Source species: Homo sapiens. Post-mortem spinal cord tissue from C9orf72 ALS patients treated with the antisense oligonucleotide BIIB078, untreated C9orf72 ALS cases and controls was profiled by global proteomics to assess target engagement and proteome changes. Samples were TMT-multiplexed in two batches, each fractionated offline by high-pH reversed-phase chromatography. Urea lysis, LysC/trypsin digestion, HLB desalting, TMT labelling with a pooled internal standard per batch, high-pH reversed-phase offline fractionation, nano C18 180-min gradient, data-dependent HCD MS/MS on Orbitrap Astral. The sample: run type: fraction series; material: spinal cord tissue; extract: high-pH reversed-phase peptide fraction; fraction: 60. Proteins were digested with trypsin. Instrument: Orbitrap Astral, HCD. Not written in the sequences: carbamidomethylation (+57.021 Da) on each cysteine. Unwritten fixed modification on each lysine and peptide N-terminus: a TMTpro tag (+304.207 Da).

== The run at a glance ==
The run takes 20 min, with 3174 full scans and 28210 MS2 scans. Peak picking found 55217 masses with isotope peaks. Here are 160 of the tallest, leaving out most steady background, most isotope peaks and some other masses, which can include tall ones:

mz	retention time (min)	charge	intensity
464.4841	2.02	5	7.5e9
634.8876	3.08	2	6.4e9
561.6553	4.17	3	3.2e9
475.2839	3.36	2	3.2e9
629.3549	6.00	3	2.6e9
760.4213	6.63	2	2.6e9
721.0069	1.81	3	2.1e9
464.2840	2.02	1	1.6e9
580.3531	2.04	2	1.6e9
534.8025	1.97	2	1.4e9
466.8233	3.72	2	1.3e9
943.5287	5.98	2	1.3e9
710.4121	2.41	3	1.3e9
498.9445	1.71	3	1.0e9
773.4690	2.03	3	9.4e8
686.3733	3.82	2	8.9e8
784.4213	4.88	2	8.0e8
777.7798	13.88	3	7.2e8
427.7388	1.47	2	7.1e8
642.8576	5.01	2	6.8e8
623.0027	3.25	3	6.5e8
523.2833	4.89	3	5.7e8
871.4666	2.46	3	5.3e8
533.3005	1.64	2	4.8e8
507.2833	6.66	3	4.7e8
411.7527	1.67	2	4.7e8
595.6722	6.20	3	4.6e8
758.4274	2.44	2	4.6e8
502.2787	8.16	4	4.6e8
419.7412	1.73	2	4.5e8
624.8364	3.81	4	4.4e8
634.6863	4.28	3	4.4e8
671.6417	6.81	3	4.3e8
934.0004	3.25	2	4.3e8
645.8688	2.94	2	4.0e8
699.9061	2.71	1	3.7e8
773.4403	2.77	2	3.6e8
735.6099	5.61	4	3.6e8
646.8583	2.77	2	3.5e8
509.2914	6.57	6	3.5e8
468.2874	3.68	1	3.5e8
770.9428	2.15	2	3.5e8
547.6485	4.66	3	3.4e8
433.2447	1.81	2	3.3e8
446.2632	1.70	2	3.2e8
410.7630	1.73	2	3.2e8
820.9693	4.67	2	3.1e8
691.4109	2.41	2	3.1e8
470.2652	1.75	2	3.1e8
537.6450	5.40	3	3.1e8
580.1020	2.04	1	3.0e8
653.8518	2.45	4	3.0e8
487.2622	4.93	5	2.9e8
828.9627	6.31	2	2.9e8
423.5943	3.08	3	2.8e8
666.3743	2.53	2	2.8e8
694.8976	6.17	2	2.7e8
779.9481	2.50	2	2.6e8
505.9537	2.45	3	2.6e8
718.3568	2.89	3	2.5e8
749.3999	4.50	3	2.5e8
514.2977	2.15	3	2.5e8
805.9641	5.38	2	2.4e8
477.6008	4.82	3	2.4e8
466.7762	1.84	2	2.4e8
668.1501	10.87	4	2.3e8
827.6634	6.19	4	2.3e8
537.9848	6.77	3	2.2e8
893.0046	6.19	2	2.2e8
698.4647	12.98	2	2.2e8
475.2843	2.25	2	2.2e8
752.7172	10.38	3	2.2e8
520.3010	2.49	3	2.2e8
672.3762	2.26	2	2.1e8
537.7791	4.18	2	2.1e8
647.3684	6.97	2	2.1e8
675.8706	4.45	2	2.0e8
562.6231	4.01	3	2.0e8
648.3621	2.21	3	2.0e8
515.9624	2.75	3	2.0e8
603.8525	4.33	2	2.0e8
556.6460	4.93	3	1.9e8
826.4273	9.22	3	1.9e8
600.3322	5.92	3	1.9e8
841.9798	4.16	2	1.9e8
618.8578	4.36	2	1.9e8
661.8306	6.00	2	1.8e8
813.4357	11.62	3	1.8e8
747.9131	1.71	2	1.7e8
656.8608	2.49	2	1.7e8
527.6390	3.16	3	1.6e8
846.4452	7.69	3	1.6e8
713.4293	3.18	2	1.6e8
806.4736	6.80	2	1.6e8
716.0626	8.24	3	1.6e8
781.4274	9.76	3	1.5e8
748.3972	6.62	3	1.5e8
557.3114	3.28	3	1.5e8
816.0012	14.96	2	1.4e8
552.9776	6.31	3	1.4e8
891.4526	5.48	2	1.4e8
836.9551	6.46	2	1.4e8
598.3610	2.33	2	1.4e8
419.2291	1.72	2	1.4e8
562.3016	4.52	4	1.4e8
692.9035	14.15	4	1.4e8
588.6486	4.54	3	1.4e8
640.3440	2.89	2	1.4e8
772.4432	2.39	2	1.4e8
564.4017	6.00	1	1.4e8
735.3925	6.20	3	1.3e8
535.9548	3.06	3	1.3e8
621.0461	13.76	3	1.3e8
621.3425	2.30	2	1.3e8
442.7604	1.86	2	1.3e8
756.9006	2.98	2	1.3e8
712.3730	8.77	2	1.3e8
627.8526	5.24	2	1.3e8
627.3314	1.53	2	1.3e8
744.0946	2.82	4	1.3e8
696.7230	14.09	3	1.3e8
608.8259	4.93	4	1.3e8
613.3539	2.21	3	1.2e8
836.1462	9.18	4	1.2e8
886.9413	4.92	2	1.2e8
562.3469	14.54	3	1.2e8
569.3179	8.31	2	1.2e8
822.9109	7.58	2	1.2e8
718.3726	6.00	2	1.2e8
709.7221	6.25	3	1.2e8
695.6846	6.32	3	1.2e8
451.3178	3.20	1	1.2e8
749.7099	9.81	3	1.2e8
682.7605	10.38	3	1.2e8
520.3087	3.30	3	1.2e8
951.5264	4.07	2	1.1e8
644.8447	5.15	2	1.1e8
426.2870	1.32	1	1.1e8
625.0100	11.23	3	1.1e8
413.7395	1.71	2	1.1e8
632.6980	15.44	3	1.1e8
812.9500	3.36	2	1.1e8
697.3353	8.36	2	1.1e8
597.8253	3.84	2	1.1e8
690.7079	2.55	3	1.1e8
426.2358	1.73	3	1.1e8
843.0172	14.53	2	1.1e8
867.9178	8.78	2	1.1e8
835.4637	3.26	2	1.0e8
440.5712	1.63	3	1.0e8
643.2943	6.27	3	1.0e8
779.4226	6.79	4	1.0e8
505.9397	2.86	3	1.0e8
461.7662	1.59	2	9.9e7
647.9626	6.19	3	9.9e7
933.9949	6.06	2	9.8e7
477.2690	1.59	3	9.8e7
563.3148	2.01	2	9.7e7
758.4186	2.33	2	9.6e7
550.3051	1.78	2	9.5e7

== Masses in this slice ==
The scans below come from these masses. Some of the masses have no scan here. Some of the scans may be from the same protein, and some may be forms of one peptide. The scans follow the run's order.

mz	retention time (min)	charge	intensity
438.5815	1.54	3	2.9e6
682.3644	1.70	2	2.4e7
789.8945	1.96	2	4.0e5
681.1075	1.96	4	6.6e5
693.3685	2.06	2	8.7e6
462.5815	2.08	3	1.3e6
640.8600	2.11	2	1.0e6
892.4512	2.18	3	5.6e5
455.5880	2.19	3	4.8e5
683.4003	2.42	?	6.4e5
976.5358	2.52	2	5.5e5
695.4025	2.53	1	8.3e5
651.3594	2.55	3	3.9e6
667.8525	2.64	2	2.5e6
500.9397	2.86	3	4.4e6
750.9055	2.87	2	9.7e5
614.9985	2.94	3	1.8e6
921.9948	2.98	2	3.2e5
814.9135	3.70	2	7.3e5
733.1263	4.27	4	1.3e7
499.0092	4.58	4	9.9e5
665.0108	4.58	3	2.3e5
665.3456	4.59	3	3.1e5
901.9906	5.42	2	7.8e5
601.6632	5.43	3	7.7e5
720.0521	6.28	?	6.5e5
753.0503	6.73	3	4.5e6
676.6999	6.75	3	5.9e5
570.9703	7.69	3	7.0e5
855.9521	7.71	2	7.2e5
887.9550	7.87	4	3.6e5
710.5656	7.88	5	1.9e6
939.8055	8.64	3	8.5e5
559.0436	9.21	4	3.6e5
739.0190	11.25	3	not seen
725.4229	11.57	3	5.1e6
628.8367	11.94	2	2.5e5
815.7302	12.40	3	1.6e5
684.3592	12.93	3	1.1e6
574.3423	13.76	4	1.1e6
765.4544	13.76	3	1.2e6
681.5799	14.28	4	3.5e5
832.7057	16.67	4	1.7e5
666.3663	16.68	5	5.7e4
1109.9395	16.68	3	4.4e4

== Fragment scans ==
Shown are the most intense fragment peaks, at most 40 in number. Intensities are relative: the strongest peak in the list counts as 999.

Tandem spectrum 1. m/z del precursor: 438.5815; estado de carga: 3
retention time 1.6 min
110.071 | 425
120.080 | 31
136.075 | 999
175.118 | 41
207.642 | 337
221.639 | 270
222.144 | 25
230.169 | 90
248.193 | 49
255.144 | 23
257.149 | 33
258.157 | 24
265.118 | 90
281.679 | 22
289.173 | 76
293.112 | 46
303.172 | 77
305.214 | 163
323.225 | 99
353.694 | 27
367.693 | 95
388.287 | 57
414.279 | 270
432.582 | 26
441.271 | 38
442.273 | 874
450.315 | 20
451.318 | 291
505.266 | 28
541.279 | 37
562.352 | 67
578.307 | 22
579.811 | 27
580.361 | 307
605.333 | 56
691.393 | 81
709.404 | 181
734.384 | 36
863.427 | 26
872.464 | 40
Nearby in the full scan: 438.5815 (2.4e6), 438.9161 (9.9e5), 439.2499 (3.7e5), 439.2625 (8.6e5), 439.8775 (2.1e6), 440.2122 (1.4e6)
Peptide: no confident match

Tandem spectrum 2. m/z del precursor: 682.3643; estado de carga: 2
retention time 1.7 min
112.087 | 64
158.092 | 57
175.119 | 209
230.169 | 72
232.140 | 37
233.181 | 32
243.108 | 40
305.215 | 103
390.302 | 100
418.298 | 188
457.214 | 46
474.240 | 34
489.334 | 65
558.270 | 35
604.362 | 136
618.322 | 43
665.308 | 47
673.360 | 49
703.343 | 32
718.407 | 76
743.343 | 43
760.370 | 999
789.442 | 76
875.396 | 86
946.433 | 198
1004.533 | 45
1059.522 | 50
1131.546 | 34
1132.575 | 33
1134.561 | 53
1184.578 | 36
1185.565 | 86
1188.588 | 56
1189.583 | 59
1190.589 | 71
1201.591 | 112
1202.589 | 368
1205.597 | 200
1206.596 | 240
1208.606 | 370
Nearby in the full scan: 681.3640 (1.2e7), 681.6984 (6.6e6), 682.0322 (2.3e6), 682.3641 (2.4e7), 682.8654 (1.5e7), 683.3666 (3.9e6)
Peptide: LADGGATNQGR [0.99]
From: Galectin-3-binding protein (LGALS3BP, Q08380)
Peak annotations: 112.087 [R-NH3 immonium]; 158.092 [y1-NH3+]; 175.119 [y1+]; 232.140 [y2+]; 243.108 [NQ internal]; 305.215 [whole tag]; 390.302 [a1+]; 418.298 [b1+]; 457.214 [y4-NH3+]; 474.240 [y4+]; 489.334 [b2+]; 604.362 [b3+]; 673.360 [precursor-H2O++]; 703.343 [y7+]; 718.407 [b5+]; 743.343 [y8-NH3+]; 760.370 [y8+]; 789.442 [b6+]; 875.396 [y9+]; 946.433 [y10+]; 1004.533 [b8+]

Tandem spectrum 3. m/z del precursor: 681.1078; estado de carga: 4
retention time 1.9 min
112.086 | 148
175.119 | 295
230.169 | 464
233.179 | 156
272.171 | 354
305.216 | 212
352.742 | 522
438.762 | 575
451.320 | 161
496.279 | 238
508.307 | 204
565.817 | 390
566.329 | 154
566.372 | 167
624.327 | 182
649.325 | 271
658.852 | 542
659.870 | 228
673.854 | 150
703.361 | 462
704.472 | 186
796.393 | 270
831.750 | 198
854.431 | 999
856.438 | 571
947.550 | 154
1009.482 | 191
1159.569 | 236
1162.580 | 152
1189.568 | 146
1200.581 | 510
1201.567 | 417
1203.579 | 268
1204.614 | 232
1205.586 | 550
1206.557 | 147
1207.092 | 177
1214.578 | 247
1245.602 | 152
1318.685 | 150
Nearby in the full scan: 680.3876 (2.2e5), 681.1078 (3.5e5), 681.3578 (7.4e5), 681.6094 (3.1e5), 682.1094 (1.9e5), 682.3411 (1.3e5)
Peptide: YKDDADSPTEDGDKPR [0.99]
From: E3 ubiquitin-protein ligase MGRN1 (MGRN1, O60291)
Peak annotations: 112.086 [R-NH3 immonium]; 175.119 [y1+]; 272.171 [y2+]; 305.216 [whole tag]; 352.742 [y3++]; 438.762 [y5++]; 496.279 [y6++]; 508.307 [b3++]; 565.817 [b4++]; 658.852 [b6++]; 703.361 [y10++]; 704.472 [y3+]; 796.393 [y12++]; 1009.482 [b13++]; 1204.614 [y8-NH3+]; 1318.685 [y9+]

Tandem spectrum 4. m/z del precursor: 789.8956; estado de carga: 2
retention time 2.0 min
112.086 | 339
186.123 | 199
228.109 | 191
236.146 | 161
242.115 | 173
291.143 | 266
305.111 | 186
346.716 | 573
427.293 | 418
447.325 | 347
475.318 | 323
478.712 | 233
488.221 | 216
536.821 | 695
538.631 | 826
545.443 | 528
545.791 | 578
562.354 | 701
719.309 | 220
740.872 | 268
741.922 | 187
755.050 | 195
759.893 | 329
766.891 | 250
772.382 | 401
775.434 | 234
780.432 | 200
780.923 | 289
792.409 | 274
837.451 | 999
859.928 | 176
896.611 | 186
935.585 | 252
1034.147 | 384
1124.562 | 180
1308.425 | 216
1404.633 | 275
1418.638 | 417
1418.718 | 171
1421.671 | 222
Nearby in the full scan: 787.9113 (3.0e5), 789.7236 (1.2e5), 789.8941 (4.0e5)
Peptide: GLSPSNPEGCTR [0.45]; alternatively other [0.55]
From: Laminin subunit alpha-5 (LAMA5, O15230), if the peptide is right
Peak annotations: 112.086 [R-NH3 immonium]; 447.325 [a2+]; 475.318 [b2+]; 562.354 [b3+]; 719.309 [y6+]

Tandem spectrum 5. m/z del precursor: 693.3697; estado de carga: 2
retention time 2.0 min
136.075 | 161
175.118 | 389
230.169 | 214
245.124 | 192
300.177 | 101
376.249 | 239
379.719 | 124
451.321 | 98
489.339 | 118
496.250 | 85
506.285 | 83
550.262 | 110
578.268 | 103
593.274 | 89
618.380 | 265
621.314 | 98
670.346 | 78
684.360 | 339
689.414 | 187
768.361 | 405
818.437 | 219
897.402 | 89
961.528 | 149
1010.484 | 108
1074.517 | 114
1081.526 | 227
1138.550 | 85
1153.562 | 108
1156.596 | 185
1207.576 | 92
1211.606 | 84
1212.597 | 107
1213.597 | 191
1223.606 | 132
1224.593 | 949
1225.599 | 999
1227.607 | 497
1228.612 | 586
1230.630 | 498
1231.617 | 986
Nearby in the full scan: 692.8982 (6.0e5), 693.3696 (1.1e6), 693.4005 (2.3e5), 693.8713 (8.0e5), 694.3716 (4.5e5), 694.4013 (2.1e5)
Peptide: AIEASNAYSR [0.99]
From: Laminin subunit alpha-5 (LAMA5, O15230)
Peak annotations: 136.075 [Y immonium]; 175.118 [y1+]; 245.124 [y2-NH3+]; 376.249 [b1+]; 489.339 [b2+]; 496.250 [y4+]; 593.274 [y5-NH3+]; 618.380 [b3+]; 684.360 [precursor-H2O++]; 689.414 [b4+]; 768.361 [y7+]; 897.402 [y8+]; 961.528 [b7+]; 1010.484 [y9+]; 1211.606 [b9+]

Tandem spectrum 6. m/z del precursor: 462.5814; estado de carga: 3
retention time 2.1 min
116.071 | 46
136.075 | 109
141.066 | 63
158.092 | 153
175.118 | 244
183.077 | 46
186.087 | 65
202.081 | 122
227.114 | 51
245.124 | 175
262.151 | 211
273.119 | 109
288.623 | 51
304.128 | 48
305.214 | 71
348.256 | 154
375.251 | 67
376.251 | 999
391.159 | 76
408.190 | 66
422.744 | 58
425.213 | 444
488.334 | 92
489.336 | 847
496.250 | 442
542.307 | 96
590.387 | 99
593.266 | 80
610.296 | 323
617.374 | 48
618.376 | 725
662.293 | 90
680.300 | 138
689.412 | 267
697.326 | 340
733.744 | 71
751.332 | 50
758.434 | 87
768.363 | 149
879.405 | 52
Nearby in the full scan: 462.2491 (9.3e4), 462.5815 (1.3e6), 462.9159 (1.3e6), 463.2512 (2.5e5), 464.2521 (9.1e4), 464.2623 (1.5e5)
Same neutral mass as scan 5, in a different charge state and at about the same time. Shared peaks include scan 5's b1+, b2+, b3+, b4+, y1+, y4+ and y7+.
Peptide: AIEASNAYSR [0.99]
From: Laminin subunit alpha-5 (LAMA5, O15230)
Peak annotations: 136.075 [Y immonium]; 158.092 [y1-NH3+]; 175.118 [y1+]; 186.087 [NA internal]; 202.081 [SN internal]; 245.124 [y2-NH3+]; 262.151 [y2+]; 273.119 [ASN internal]; 305.214 [whole tag]; 348.256 [a1+]; 376.251 [b1+]; 408.190 [y3-NH3+]; 425.213 [y3+]; 489.336 [b2+]; 496.250 [y4+]; 590.387 [a3+]; 593.266 [y5-NH3+]; 610.296 [y5+]; 618.376 [b3+]; 680.300 [y6-NH3+]; 689.412 [b4+]; 697.326 [y6+]; 751.332 [y7-NH3+]; 758.434 [b5-H2O+]; 768.363 [y7+]

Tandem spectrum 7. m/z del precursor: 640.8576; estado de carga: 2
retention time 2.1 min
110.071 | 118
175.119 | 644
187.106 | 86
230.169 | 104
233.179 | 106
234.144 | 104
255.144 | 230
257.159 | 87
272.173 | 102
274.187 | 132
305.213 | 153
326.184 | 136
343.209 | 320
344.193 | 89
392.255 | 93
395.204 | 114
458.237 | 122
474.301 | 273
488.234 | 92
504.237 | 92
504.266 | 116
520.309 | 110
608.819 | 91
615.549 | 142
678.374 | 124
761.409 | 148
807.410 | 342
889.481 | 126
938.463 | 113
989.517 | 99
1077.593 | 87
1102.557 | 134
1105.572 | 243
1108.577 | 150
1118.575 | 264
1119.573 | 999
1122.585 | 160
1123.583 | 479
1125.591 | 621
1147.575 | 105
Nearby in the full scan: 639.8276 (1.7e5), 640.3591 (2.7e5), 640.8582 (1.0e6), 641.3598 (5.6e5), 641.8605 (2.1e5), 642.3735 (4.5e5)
Peptide: SGAGTELSVR [0.99]
From: Tyrosine-protein phosphatase non-receptor type substrate 1 (SIRPA, P78324) (or a close relative)
Peak annotations: 175.119 [y1+]; 257.159 [y2-NH3+]; 274.187 [y2+]; 305.213 [whole tag]; 343.209 [y3-H2O+]; 344.193 [y3-NH3+]; 474.301 [y4+]; 520.309 [b3+]; 678.374 [b5+]; 761.409 [y7+]; 807.410 [b6+]; 889.481 [y9+]; 989.517 [b8-H2O+]

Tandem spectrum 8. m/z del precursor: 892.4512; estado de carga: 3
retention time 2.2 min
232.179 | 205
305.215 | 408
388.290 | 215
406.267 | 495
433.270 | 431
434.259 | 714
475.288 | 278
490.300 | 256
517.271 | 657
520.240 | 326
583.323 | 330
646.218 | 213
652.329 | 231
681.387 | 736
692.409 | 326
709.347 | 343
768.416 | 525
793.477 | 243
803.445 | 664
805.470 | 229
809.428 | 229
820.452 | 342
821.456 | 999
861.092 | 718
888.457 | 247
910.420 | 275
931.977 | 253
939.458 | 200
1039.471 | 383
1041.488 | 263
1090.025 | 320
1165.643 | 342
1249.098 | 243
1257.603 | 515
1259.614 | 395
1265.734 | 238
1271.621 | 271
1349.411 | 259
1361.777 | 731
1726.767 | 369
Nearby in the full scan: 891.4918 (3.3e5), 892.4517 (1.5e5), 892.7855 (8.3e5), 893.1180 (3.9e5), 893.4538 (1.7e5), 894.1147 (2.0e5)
Peptide: EMSGSNETSSPVSEKPSASR [0.99]
From: SRC kinase signaling inhibitor 1 (SRCIN1, Q9C0H9)
Peak annotations: 305.215 [whole tag]; 406.267 [a1+]; 434.259 [b1+]; 475.288 [y6++]; 517.271 [y5+]; 583.323 [y8++]; 652.329 [b3+]; 681.387 [y10++]; 709.347 [b4+]; 768.416 [y12++]; 910.420 [b6+]; 931.977 [y15-NH3++]; 1039.471 [b7+]; 1165.643 [y8+]; 1361.777 [y10+]; 1726.767 [b14+]

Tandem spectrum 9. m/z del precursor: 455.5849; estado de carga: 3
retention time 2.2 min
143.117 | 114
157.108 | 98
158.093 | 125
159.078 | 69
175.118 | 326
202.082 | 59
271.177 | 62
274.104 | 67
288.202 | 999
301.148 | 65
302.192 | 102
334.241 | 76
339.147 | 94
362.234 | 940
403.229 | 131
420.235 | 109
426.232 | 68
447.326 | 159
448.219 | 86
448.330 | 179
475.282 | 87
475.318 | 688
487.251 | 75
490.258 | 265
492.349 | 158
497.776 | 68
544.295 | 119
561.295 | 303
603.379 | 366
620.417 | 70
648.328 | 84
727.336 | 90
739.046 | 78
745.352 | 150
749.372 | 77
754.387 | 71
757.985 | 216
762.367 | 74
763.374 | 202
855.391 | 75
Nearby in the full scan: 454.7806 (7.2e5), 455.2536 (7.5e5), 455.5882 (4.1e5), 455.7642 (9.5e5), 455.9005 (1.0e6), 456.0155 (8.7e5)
Peptide: GLQNSASDLR [0.99]
From: SRC kinase signaling inhibitor 1 (SRCIN1, Q9C0H9)
Peak annotations: 157.108 [y1-H2O+]; 158.093 [y1-NH3+]; 159.078 [SA internal]; 175.118 [y1+]; 202.082 [NS internal]; 271.177 [y2-NH3+]; 274.104 [ASD internal]; 288.202 [y2+]; 334.241 [a1+]; 362.234 [b1+]; 403.229 [y3+]; 447.326 [a2+]; 475.318 [b2+]; 490.258 [y4+]; 561.295 [y5+]; 603.379 [b3+]; 648.328 [y6+]; 745.352 [y7-NH3+]; 762.367 [y7+]

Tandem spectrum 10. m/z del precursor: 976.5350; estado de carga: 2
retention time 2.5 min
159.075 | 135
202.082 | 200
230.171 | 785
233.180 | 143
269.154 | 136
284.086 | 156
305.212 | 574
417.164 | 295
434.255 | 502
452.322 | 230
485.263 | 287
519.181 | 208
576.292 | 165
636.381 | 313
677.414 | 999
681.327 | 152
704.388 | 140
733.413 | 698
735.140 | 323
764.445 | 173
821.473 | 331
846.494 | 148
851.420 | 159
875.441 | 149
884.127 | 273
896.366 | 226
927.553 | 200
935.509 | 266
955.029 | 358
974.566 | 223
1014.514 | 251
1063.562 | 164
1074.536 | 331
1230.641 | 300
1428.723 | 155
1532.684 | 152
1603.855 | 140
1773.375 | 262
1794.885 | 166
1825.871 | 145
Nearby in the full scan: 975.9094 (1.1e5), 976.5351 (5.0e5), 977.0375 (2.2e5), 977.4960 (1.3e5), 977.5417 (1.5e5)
Peptide: EGGARLGAGGGSPEK picked at isotope +1 [0.70]; alternatively other [0.30]
From: E3 ubiquitin-protein ligase CHIP (STUB1, Q9UNE7), if the peptide is right
Peak annotations: 202.082 [GGS internal]; 305.212 [whole tag]; 434.255 [b1+]; 677.414 [y3+]; 764.445 [y4+]; 821.473 [y5+]; 935.509 [y7+]; 1063.562 [y9+]

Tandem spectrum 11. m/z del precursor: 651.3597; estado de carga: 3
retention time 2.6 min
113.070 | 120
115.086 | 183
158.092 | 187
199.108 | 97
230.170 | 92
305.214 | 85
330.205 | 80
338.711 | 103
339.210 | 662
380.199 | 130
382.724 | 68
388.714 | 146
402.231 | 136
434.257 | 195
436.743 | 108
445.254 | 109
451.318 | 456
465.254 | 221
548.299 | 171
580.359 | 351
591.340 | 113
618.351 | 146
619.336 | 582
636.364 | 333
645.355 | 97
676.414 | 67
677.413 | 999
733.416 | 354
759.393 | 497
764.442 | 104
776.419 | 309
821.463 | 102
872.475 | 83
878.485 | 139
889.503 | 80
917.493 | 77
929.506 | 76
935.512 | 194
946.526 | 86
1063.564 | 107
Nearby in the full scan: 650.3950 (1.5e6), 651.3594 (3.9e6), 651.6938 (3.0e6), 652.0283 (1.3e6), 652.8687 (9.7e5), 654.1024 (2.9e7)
Peptide: EGGAR[+0.9840]LGAGGGSPEK [0.90]
From: E3 ubiquitin-protein ligase CHIP (STUB1, Q9UNE7)
Peak annotations: 305.214 [whole tag]; 330.205 [y3-H2O++]; 339.210 [y3++]; 380.199 [b5-NH3++]; 382.724 [y4++]; 388.714 [b5++]; 402.231 [y5-H2O++]; 434.257 [b1+]; 436.743 [b6-NH3++]; 445.254 [b6++]; 451.318 [y1+]; 465.254 [b7-NH3++]; 548.299 [b3+]; 580.359 [y2+]; 591.340 [a4+]; 619.336 [b4+]; 645.355 [precursor-H2O+++]; 677.413 [y3+]; 759.393 [b5-NH3+]; 764.442 [y4+]; 776.419 [b5+]; 821.463 [y5+]; 872.475 [b6-NH3+]; 878.485 [y6+]; 889.503 [b6+]; 917.493 [y7-H2O+]; 929.506 [b7-NH3+]; 935.512 [y7+]; 946.526 [b7+]; 1063.564 [y9+]

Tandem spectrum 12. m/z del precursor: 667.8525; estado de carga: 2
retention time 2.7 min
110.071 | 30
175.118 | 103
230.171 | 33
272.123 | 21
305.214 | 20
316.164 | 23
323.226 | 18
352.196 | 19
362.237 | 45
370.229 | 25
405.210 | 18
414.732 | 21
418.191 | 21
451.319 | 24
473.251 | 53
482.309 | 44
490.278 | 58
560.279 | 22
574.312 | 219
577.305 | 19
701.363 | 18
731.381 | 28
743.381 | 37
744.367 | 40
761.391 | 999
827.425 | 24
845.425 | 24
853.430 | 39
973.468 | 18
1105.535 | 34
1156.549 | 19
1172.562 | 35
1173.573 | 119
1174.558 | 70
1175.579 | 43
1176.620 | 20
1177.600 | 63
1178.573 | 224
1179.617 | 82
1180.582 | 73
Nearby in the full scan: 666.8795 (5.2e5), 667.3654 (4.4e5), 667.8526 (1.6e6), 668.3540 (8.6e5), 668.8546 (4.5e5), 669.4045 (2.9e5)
Peptide: GPDPSSPAFR [0.99]
From: Thrombospondin-1 (THBS1, P07996)
Peak annotations: 175.118 [y1+]; 272.123 [PSS internal]; 305.214 [whole tag]; 316.164 [PAF internal]; 362.237 [b1+]; 473.251 [y4-NH3+]; 490.278 [y4+]; 560.279 [y5-NH3+]; 574.312 [b3+]; 577.305 [y5+]; 743.381 [y7-H2O+]; 744.367 [y7-NH3+]; 761.391 [y7+]; 827.425 [b6-H2O+]; 845.425 [b6+]; 973.468 [y9+]

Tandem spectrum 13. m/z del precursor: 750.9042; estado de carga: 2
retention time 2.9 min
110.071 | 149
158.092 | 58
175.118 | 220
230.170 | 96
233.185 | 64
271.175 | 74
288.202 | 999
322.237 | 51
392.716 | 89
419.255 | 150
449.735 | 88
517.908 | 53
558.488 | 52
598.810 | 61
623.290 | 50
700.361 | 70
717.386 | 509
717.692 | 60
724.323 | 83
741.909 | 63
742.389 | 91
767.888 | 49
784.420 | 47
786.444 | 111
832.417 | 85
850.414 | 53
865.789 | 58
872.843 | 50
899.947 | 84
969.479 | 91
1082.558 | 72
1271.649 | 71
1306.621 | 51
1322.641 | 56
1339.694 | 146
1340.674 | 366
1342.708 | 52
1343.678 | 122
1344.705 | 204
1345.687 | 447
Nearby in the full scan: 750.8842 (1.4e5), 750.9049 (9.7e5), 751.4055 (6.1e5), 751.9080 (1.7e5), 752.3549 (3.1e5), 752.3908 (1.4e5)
Peptide: NLHDNLSDLR [0.99]
From: 5-oxoprolinase (OPLAH, O14841)
Peak annotations: 110.071 [H immonium]; 158.092 [y1-NH3+]; 175.118 [y1+]; 271.175 [y2-NH3+]; 288.202 [y2+]; 419.255 [b1+]; 449.735 [b5++]; 700.361 [y6-NH3+]; 717.386 [y6+]; 741.909 [precursor-H2O++]; 742.389 [precursor-NH3++]; 784.420 [b4+]; 832.417 [y7+]; 969.479 [y8+]; 1082.558 [y9+]

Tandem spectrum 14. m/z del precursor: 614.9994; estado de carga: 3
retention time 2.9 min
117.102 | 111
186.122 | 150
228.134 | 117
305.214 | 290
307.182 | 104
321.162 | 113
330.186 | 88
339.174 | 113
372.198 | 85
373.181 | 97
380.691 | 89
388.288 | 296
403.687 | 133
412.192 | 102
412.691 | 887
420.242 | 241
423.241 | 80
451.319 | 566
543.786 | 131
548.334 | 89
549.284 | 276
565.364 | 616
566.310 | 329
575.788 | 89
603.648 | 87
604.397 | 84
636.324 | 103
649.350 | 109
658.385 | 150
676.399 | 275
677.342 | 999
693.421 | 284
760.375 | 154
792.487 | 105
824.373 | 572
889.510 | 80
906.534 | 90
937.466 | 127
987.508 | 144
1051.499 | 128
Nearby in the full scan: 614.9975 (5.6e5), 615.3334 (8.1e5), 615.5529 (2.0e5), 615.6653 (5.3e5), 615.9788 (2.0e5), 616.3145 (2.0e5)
Peptide: DEQM[+15.9949]LNVQNK [0.99]
From: Tubulin beta-4B chain (TUBB4B, P68371) (or a close relative)
Peak annotations: 228.134 [LN internal]; 305.214 [whole tag]; 420.242 [b1+]; 451.319 [y1+]; 548.334 [y2-NH3+]; 549.284 [b2+]; 565.364 [y2+]; 649.350 [a3+]; 676.399 [y3-NH3+]; 677.342 [b3+]; 693.421 [y3+]; 760.375 [b4-CH4SO+]; 792.487 [y4+]; 824.373 [b4+]; 889.510 [y5-NH3+]; 906.534 [y5+]; 937.466 [b5+]; 987.508 [b6-CH4SO+]; 1051.499 [b6+]

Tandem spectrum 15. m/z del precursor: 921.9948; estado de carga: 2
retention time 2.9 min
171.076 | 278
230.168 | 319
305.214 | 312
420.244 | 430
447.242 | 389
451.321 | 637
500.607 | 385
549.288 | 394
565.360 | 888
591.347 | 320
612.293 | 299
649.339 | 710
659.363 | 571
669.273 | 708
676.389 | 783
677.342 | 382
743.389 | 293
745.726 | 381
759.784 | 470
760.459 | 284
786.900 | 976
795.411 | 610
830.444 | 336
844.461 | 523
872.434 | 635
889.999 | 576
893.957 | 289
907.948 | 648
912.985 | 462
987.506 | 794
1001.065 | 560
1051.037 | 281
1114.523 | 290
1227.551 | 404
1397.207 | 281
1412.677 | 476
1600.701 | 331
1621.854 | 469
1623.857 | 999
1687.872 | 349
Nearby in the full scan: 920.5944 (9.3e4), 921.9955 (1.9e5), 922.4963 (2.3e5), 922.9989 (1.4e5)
The same neutral mass as scan 14, in a different charge state and at about the same time. Recurring here: that scan's b1+, b2+, b3+, y1+ and y2+.
Peptide: DEQM[+15.9949]LNVQNK [0.99]
From: Tubulin beta-4B chain (TUBB4B, P68371) (or a close relative)
Peak annotations: 305.214 [whole tag]; 420.244 [b1+]; 451.321 [y1+]; 549.288 [b2+]; 565.360 [y2+]; 649.339 [a3+]; 676.389 [y3-NH3+]; 677.342 [b3+]; 889.999 [precursor-CH4SO++]; 912.985 [precursor-H2O++]; 987.506 [b6-CH4SO+]

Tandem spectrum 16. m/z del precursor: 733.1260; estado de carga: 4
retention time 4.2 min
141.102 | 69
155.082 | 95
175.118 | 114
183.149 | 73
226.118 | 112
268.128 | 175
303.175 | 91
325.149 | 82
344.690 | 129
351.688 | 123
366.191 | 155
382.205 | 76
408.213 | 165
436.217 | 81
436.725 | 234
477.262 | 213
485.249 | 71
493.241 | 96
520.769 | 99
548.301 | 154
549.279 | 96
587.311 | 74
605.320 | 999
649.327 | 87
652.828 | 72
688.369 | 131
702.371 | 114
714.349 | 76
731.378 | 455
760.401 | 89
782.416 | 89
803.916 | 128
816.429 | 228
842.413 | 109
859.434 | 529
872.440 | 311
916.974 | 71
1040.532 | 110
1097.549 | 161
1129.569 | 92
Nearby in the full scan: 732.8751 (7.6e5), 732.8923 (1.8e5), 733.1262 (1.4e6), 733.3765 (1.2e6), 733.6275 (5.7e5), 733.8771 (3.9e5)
Peptide: HETAQ[+0.9840]QLEVLEQQSTSLGQDARR [0.35]; alternatively other [0.65]
From: Laminin subunit alpha-5 (LAMA5, O15230), if the peptide is right
Peak annotations: 175.118 [y1+]; 351.688 [y6++]; 436.725 [b5++]; 702.371 [y6+]; 872.440 [b5+]; 1129.569 [y20++]

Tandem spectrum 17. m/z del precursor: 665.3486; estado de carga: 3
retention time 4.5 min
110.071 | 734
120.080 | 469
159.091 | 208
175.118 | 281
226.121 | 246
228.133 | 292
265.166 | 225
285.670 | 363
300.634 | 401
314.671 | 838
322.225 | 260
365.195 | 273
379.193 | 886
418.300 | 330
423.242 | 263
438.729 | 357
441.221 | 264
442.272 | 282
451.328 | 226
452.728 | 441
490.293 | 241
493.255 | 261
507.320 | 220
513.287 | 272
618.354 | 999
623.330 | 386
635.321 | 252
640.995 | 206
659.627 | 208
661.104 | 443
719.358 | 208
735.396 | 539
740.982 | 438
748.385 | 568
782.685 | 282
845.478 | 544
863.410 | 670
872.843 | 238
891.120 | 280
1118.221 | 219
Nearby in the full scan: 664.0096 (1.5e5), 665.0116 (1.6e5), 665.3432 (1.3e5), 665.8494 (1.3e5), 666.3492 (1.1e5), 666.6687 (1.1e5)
Peptide: HADEFLLDLGHHER picked at isotope +1 [0.90]
From: Alpha-(1,6)-fucosyltransferase (FUT8, Q9BYC5)
Peak annotations: 110.071 [H immonium]; 120.080 [F immonium]; 175.118 [y1+]; 314.671 [b3++]; 379.193 [b4++]; 441.221 [y3+]; 442.272 [b1+]; 452.728 [b5++]; 623.330 [b8++]; 748.385 [y6+]; 863.410 [y7+]

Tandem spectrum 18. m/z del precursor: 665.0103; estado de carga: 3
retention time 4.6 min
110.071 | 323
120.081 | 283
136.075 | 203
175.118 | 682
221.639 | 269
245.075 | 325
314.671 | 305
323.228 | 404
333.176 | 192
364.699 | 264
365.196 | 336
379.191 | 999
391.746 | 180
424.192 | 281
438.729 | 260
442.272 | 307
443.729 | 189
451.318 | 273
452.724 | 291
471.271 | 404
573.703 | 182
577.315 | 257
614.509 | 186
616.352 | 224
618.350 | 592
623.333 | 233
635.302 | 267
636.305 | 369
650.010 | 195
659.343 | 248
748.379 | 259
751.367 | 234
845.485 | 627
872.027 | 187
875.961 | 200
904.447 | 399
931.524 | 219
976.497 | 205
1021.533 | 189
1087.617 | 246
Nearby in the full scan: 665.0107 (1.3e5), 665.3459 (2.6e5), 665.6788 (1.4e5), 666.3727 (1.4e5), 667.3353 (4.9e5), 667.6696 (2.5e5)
Peptide: HADEFLLDLGHHER [0.99]
From: Alpha-(1,6)-fucosyltransferase (FUT8, Q9BYC5)
Peak annotations: 110.071 [H immonium]; 120.081 [F immonium]; 175.118 [y1+]; 221.639 [b1++]; 245.075 [DE internal]; 314.671 [b3++]; 379.191 [b4++]; 424.192 [y3-NH3+]; 442.272 [b1+]; 443.729 [b5-H2O++]; 452.724 [b5++]; 623.333 [b8++]; 635.302 [y5+]; 659.343 [precursor-NH3+++]; 748.379 [y6+]; 904.447 [b5+]; 976.497 [y8+]

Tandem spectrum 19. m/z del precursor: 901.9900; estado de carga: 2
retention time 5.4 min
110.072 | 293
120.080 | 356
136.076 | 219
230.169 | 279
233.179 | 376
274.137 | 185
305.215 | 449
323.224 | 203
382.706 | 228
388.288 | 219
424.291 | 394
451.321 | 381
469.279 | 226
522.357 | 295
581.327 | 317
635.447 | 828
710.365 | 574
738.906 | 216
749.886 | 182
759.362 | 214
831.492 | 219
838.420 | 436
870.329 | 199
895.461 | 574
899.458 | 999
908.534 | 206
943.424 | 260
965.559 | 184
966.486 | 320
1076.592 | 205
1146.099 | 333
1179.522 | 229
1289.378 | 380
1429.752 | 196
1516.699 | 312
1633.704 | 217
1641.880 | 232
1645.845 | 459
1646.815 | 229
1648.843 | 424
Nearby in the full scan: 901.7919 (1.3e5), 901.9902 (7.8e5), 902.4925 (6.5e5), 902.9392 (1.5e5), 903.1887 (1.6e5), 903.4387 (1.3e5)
Peptide: FEEQGASDLAK [0.99]
From: Elongation factor-like GTPase 1 (EFL1, Q7Z2Z2)
Peak annotations: 120.080 [F immonium]; 305.215 [whole tag]; 424.291 [a1+]; 451.321 [y1+]; 522.357 [y2+]; 581.327 [b2+]; 635.447 [y3+]; 710.365 [b3+]; 838.420 [b4+]; 895.461 [b5+]; 908.534 [y6+]; 965.559 [y7+]; 966.486 [b6+]; 1076.592 [y8-NH3+]

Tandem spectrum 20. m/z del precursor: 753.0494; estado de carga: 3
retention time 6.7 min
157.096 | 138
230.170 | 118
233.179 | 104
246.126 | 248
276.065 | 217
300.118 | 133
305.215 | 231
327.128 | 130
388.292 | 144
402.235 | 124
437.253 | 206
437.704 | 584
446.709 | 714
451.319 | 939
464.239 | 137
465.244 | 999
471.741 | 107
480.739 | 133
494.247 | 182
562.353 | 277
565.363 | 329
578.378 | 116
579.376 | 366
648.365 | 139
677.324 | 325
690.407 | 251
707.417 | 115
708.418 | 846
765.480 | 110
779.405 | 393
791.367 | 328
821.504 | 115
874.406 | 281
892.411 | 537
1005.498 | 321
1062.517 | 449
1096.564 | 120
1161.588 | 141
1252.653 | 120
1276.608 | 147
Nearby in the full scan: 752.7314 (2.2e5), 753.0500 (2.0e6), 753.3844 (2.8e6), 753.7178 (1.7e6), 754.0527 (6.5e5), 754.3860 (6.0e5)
Peptide: CPDNTLGVDCIEQK [0.99]
From: Nidogen-1 (NID1, P14543)
Peak annotations: 157.096 [GV internal]; 276.065 [DC internal]; 305.215 [whole tag]; 327.128 [PDN internal]; 437.253 [a1+]; 451.319 [y1+]; 465.244 [b1+]; 562.353 [y2-NH3+]; 579.376 [y2+]; 677.324 [b3+]; 690.407 [y3-H2O+]; 708.418 [y3+]; 791.367 [b4+]; 821.504 [y4+]; 874.406 [b5-H2O+]; 892.411 [b5+]; 1005.498 [b6+]; 1062.517 [b7+]; 1096.564 [y6+]; 1161.588 [b8+]; 1252.653 [y8+]; 1276.608 [b9+]

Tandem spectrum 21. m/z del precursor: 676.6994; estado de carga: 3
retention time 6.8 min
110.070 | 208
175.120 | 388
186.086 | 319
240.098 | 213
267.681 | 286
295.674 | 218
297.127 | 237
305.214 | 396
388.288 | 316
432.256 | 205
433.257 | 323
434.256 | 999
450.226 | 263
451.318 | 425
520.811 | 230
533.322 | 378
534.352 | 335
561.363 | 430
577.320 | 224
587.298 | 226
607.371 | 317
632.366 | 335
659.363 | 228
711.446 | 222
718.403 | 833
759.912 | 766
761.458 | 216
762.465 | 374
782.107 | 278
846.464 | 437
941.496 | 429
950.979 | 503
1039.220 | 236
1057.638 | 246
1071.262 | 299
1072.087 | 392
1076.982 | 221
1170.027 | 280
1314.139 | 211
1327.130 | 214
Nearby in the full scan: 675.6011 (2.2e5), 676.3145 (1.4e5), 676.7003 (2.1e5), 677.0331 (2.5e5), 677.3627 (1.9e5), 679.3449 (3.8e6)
Peptide: EVGQQLQDDLM[+15.9949]K [0.99]
From: SLIT-ROBO Rho GTPase-activating protein 2 (SRGAP2, O75044) (or a close relative)
Peak annotations: 305.214 [whole tag]; 434.256 [b1+]; 451.318 [y1+]; 533.322 [b2+]; 534.352 [y2-CH4SO+]; 711.446 [y3+]; 718.403 [b4+]; 762.465 [y4-CH4SO+]; 846.464 [b5+]; 941.496 [y5+]

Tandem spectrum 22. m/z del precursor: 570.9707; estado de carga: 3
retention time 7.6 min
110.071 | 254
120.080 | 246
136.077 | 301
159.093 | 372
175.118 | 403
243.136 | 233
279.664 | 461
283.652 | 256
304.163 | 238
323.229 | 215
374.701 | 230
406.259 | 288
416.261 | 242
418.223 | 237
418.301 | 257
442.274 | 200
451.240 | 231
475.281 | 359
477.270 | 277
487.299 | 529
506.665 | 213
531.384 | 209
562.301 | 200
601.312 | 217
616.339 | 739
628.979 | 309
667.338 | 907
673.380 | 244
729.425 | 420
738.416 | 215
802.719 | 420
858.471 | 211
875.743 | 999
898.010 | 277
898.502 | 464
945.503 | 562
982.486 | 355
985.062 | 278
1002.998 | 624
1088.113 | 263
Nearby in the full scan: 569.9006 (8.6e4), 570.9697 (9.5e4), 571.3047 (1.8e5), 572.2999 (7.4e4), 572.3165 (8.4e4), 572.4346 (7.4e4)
Peptide: TCTVSELEAQLR [0.99]
From: Golgin subfamily A member 4 (GOLGA4, Q13439)
Peak annotations: 175.118 [y1+]; 406.259 [b1+]; 416.261 [y3+]; 487.299 [y4+]; 616.339 [y5+]; 667.338 [b3+]; 729.425 [y6+]; 858.471 [y7+]; 945.503 [y8+]; 982.486 [b6+]

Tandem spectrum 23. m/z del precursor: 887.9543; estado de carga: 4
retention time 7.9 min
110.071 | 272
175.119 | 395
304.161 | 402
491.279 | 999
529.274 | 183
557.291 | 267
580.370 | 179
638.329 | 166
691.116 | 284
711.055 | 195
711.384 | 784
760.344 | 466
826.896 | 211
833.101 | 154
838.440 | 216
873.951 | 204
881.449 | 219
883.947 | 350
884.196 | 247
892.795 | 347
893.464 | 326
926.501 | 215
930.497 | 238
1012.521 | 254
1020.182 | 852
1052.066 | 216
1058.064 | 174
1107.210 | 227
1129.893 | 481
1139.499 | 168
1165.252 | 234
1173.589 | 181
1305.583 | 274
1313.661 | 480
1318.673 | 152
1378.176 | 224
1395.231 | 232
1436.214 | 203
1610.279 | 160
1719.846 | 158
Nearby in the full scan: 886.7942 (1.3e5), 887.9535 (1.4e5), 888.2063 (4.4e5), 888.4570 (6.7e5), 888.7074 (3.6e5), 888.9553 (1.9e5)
Peptide: ADFREPNAEVPRPIPHIGPDYIPTEEER [0.90]
From: OCIA domain-containing protein 1 (OCIAD1, Q9NX40)
Peak annotations: 110.071 [H immonium]; 175.119 [y1+]; 304.161 [y2+]; 491.279 [b2+]; 711.055 [b16+++]; 760.344 [y6+]; 826.896 [y14++]; 838.440 [b20+++]; 883.947 [b13-NH3++]; 892.795 [b21+++]; 930.497 [b22+++]; 1020.182 [y26+++]; 1305.583 [y11+]; 1313.661 [y23++]; 1378.176 [y24++]; 1395.231 [b22++]

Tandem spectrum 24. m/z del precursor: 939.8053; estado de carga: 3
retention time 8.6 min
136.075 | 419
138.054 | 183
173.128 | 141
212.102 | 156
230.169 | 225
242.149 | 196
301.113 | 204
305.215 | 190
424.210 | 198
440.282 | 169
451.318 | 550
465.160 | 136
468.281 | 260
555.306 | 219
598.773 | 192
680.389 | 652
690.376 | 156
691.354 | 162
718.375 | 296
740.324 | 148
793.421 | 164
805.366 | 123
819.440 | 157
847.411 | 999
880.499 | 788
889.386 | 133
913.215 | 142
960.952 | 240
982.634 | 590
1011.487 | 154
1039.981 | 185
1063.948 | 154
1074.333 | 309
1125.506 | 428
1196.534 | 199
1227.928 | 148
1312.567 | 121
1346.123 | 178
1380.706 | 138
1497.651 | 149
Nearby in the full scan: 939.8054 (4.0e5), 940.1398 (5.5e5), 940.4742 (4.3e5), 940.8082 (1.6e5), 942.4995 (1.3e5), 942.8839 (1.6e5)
Peptide: YSYEYDADGQLQTVSINDK [0.99]
From: Teneurin-4 (TENM4, Q6N022)
Peak annotations: 136.075 [Y immonium]; 242.149 [QL internal]; 301.113 [DGQ internal]; 305.215 [whole tag]; 440.282 [a1+]; 451.318 [y1+]; 465.160 [YDAD internal]; 468.281 [b1+]; 555.306 [b2+]; 680.389 [y3+]; 690.376 [a3+]; 718.375 [b3+]; 847.411 [b4+]; 880.499 [y5+]; 1125.506 [b6+]; 1196.534 [b7+]

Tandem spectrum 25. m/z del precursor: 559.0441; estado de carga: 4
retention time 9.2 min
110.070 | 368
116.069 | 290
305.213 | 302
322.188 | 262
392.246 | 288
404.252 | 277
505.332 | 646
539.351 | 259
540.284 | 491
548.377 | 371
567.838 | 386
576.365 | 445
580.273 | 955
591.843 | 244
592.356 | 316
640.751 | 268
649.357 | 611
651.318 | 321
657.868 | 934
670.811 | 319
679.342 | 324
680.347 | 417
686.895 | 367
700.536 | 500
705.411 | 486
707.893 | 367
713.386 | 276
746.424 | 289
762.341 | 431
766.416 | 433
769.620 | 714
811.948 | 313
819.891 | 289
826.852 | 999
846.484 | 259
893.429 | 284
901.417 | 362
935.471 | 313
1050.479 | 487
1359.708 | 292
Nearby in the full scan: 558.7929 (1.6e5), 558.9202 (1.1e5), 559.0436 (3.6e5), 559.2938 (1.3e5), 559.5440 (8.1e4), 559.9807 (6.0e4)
Peptide: SLAELGGHLDQQVEEFR picked at isotope +1 [0.99]
From: Apolipoprotein A-IV (APOA4, P06727)
Peak annotations: 110.070 [H immonium]; 305.213 [whole tag]; 322.188 [y2+]; 392.246 [b1+]; 505.332 [b2+]; 548.377 [a3+]; 576.365 [b3+]; 580.273 [y4+]; 591.843 [b9++]; 649.357 [b10++]; 670.811 [y11-NH3++]; 679.342 [y5+]; 680.347 [y5+ isotope]; 705.411 [b4+]; 713.386 [b11++]; 819.891 [y14-H2O++]; 1050.479 [y8+]

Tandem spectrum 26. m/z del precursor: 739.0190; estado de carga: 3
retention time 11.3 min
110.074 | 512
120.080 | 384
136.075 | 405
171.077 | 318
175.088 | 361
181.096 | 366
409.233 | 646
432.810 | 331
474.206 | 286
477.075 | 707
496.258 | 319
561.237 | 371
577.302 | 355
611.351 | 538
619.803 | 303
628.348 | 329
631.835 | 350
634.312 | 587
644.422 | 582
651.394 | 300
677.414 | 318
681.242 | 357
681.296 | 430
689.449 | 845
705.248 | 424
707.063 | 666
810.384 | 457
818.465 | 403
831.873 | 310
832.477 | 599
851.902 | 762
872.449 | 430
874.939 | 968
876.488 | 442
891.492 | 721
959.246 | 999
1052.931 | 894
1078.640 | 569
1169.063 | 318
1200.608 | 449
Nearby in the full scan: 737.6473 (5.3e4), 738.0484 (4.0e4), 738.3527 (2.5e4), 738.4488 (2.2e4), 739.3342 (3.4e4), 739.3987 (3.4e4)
Peptide: no peptide assigned

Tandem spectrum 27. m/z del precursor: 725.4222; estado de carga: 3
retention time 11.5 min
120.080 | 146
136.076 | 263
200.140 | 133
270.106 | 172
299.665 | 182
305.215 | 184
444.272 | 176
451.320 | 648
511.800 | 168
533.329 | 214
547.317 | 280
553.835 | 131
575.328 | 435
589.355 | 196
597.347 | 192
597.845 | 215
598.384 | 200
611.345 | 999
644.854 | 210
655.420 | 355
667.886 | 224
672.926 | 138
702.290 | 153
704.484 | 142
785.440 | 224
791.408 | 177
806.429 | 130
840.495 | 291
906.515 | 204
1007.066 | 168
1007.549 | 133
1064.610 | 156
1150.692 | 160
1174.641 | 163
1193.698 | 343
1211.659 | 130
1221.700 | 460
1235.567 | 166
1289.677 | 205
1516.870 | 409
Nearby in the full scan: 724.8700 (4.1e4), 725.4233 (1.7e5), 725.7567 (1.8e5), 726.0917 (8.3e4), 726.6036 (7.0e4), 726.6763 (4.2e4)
Peptide: IDLSFLIDGSTSIGK [0.25]; alternatively other [0.75]
From: Vitrin (VIT, Q6UXI7), if the peptide is right
Peak annotations: 120.080 [F immonium]; 305.215 [whole tag]; 451.320 [y1+]; 533.329 [b2+]; 1221.700 [b8+]

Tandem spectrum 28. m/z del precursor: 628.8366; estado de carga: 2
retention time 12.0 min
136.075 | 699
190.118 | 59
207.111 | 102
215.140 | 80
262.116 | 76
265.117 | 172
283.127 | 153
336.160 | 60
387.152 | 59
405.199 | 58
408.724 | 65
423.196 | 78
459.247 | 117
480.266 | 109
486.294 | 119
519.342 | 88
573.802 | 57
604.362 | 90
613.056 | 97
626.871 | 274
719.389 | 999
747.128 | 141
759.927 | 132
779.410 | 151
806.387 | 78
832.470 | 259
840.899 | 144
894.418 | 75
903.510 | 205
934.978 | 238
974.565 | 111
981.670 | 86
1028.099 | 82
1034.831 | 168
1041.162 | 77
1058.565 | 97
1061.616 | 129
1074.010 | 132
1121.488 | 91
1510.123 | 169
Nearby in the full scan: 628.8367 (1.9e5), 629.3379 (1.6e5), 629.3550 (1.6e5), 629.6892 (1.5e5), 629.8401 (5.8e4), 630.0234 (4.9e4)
Peptide: DLADLAAYT [0.98]
From: Laminin subunit alpha-5 (LAMA5, O15230)
Peak annotations: 136.075 [Y immonium]; 265.117 [y2-H2O+]; 283.127 [y2+]; 604.362 [b3+]; 719.389 [b4+]; 832.470 [b5+]; 903.510 [b6+]

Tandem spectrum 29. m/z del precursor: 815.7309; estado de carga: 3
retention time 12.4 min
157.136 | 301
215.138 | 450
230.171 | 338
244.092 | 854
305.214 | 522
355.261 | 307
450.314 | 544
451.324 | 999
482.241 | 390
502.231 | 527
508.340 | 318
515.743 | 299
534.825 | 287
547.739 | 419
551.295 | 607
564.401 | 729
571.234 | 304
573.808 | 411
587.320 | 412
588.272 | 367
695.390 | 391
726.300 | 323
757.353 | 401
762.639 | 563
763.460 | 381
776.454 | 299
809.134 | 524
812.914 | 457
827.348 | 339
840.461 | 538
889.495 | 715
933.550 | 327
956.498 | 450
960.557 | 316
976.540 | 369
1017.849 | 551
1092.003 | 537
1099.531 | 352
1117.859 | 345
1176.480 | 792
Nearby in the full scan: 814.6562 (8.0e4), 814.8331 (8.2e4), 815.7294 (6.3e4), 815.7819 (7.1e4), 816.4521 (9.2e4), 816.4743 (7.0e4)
Peptide: YMADM[+15.9949]DELFSQVDEK [0.35]; alternatively YM[+15.9949]ADMDELFSQVDEK [0.25]; alternatively other [0.40]
The peaks do not settle the modification site.
From: E3 ubiquitin-protein ligase CHIP (STUB1, Q9UNE7), if the peptide is right
Peak annotations, taking the likeliest candidate: 305.214 [whole tag]; 451.324 [y1+]; 695.390 [y3+]; 776.454 [y4-H2O+]; 1176.480 [b7+]

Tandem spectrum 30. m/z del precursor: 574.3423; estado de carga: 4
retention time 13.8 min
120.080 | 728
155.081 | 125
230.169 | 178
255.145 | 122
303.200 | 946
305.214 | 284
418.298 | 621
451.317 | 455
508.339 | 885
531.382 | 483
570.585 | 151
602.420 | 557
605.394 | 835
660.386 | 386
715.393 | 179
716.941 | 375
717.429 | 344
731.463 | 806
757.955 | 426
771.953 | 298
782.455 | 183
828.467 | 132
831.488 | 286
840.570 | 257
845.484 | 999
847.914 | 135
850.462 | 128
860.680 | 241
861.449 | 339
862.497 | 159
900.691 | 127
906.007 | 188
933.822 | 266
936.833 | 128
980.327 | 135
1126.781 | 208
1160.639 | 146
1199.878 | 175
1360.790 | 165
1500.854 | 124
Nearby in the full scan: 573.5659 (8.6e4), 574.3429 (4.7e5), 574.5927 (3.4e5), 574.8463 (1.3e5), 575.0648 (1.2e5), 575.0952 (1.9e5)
Peptide: ILAEMLSNRPIFPGK [0.99]
From: Mitogen-activated protein kinase 1 (MAPK1, P28482) (or a close relative)
Peak annotations: 120.080 [F immonium]; 155.081 [PG internal]; 303.200 [y3++]; 305.214 [whole tag]; 418.298 [b1+]; 451.317 [y1+]; 508.339 [y2+]; 531.382 [b2+]; 602.420 [b3+]; 605.394 [y3+]; 660.386 [y9++]; 716.941 [y10++]; 731.463 [b4+]; 771.953 [b11++]; 782.455 [y11++]; 845.484 [b12++]; 862.497 [b5+]

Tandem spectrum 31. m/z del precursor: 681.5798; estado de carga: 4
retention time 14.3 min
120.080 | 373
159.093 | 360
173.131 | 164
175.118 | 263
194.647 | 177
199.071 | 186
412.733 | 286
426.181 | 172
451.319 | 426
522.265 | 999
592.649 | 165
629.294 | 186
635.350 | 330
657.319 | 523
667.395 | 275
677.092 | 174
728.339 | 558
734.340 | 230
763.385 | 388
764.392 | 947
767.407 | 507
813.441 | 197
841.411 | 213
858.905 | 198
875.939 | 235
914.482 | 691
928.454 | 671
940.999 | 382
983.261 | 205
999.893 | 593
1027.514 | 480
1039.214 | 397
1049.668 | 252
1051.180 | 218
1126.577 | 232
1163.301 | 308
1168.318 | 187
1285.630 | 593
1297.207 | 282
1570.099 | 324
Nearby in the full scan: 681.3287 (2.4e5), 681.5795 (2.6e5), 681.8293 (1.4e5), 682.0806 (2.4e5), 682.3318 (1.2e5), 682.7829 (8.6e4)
Peptide: GCIEMDTLNEEVVSLYNFER picked at isotope +1 [0.90]
From: Laminin subunit alpha-5 (LAMA5, O15230)
Peak annotations: 120.080 [F immonium]; 175.118 [y1+]; 522.265 [b2+]; 635.350 [b3+]; 728.339 [y5+]; 764.392 [b4+]; 841.411 [y6+]; 928.454 [y7+]; 1027.514 [y8+]; 1126.577 [y9+]

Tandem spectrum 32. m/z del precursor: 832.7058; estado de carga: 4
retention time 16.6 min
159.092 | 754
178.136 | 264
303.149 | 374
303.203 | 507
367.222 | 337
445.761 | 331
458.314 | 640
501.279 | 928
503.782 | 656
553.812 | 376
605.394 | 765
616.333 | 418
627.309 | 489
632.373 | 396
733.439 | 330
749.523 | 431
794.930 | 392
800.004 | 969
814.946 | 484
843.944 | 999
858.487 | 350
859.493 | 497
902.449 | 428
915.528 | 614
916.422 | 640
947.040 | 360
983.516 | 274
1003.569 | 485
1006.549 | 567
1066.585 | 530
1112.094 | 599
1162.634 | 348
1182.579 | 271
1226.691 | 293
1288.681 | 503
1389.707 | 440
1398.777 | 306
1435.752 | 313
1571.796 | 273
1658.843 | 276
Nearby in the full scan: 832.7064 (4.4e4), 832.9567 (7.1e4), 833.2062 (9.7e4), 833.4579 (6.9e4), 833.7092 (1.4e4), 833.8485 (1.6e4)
Relative to scan 30, the neutral mass is about 1033.45 Da heavier. Shared peaks include scan 30's y3+ and y3++. Shifted by that mass, divided by the ion's charge: scan 30's b11++ to 1288.681 (b20++ here).
Peptide: SIDIWSVGCILAEM[+15.9949]LSNRPIFPGK [0.90]
From: Mitogen-activated protein kinase 1 (MAPK1, P28482) (or a close relative)
Peak annotations: 159.092 [W immonium]; 303.203 [y3++]; 605.394 [y3+]; 733.439 [b4+]; 947.040 [y14++]; 1003.569 [y15++]; 1006.549 [b6+]; 1112.094 [y17++]; 1162.634 [b8+]; 1288.681 [b20++]; 1435.752 [b10+]

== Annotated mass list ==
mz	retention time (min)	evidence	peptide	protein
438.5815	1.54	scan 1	no label	-
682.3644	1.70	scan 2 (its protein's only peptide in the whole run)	LADGGATNQGR	LGALS3BP (rests on one peptide)
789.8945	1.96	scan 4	GLSPSNPEGCTR (only a guess)	LAMA5, if the peptide is right
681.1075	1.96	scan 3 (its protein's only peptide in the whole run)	YKDDADSPTEDGDKPR	MGRN1 (rests on one peptide)
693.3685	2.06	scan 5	AIEASNAYSR	LAMA5
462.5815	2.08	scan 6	AIEASNAYSR	LAMA5
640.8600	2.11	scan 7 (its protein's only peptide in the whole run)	SGAGTELSVR	SIRPA (or a close relative) (rests on one peptide)
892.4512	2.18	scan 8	EMSGSNETSSPVSEKPSASR	SRCIN1
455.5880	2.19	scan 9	GLQNSASDLR	SRCIN1
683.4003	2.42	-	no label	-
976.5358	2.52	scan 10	EGGARLGAGGGSPEK picked at isotope +1 (uncertain)	STUB1, if the peptide is right
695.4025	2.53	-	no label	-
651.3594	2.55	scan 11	EGGAR[+0.9840]LGAGGGSPEK	STUB1
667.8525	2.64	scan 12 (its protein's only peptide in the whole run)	GPDPSSPAFR	THBS1 (rests on one peptide)
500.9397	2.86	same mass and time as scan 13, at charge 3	NLHDNLSDLR	OPLAH
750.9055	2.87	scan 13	NLHDNLSDLR	OPLAH
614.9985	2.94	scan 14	DEQM[+15.9949]LNVQNK	TUBB4B (or a close relative)
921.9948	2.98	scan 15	DEQM[+15.9949]LNVQNK	TUBB4B (or a close relative)
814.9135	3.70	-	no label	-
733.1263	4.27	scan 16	HETAQ[+0.9840]QLEVLEQQSTSLGQDARR (only a guess)	LAMA5, if the peptide is right
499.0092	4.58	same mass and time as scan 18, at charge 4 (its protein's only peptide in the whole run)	HADEFLLDLGHHER	FUT8 (rests on one peptide)
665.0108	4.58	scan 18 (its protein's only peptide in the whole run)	HADEFLLDLGHHER	FUT8 (rests on one peptide)
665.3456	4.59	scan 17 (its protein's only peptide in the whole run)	HADEFLLDLGHHER picked at isotope +1	FUT8 (rests on one peptide)
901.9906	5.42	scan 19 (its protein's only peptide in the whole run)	FEEQGASDLAK	EFL1 (rests on one peptide)
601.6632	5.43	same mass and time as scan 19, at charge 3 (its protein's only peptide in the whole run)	FEEQGASDLAK	EFL1 (rests on one peptide)
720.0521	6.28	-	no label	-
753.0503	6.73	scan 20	CPDNTLGVDCIEQK	NID1
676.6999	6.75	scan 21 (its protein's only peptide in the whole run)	EVGQQLQDDLM[+15.9949]K	SRGAP2 (or a close relative) (rests on one peptide)
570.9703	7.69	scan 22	TCTVSELEAQLR	GOLGA4
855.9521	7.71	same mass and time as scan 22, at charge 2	TCTVSELEAQLR	GOLGA4
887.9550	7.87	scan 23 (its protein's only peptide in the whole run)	ADFREPNAEVPRPIPHIGPDYIPTEEER	OCIAD1 (rests on one peptide)
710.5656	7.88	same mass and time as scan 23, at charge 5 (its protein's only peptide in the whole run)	ADFREPNAEVPRPIPHIGPDYIPTEEER	OCIAD1 (rests on one peptide)
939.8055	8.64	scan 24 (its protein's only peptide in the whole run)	YSYEYDADGQLQTVSINDK	TENM4 (rests on one peptide)
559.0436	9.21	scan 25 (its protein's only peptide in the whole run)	SLAELGGHLDQQVEEFR picked at isotope +1	APOA4 (rests on one peptide)
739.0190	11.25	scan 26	no label	-
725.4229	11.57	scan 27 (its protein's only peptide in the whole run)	IDLSFLIDGSTSIGK (only a guess)	VIT, if the peptide is right (rests on one peptide)
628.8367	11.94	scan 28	DLADLAAYT	LAMA5
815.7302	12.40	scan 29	YMADM[+15.9949]DELFSQVDEK (only a guess)	STUB1, if the peptide is right
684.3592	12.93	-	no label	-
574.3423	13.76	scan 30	ILAEMLSNRPIFPGK	MAPK1 (or a close relative)
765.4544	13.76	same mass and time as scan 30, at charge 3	ILAEMLSNRPIFPGK	MAPK1 (or a close relative)
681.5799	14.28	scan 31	GCIEMDTLNEEVVSLYNFER picked at isotope +1	LAMA5
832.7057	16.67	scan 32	SIDIWSVGCILAEM[+15.9949]LSNRPIFPGK	MAPK1 (or a close relative)
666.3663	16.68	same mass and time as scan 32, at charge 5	SIDIWSVGCILAEM[+15.9949]LSNRPIFPGK	MAPK1 (or a close relative)
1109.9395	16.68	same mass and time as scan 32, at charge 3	SIDIWSVGCILAEM[+15.9949]LSNRPIFPGK	MAPK1 (or a close relative)

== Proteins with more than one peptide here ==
- Scans 5, 6, 28 and 31: 3 peptides of Laminin subunit alpha-5 (LAMA5, O15230). These scans cover residues 2518-2527, 2752-2760 and 2898-2917 of its 3695 residues. Scans 4 and 16 may belong here too.
- Scans 8 and 9: 2 peptides of SRC kinase signaling inhibitor 1 (SRCIN1, Q9C0H9). These scans cover residues 656-665 and 1146-1165 of its 1183 residues.
- Scans 30 and 32: 2 peptides of Mitogen-activated protein kinase 1 (MAPK1, P28482). These scans cover residues 208-231 of its 360 residues. Each could also come from a close relative.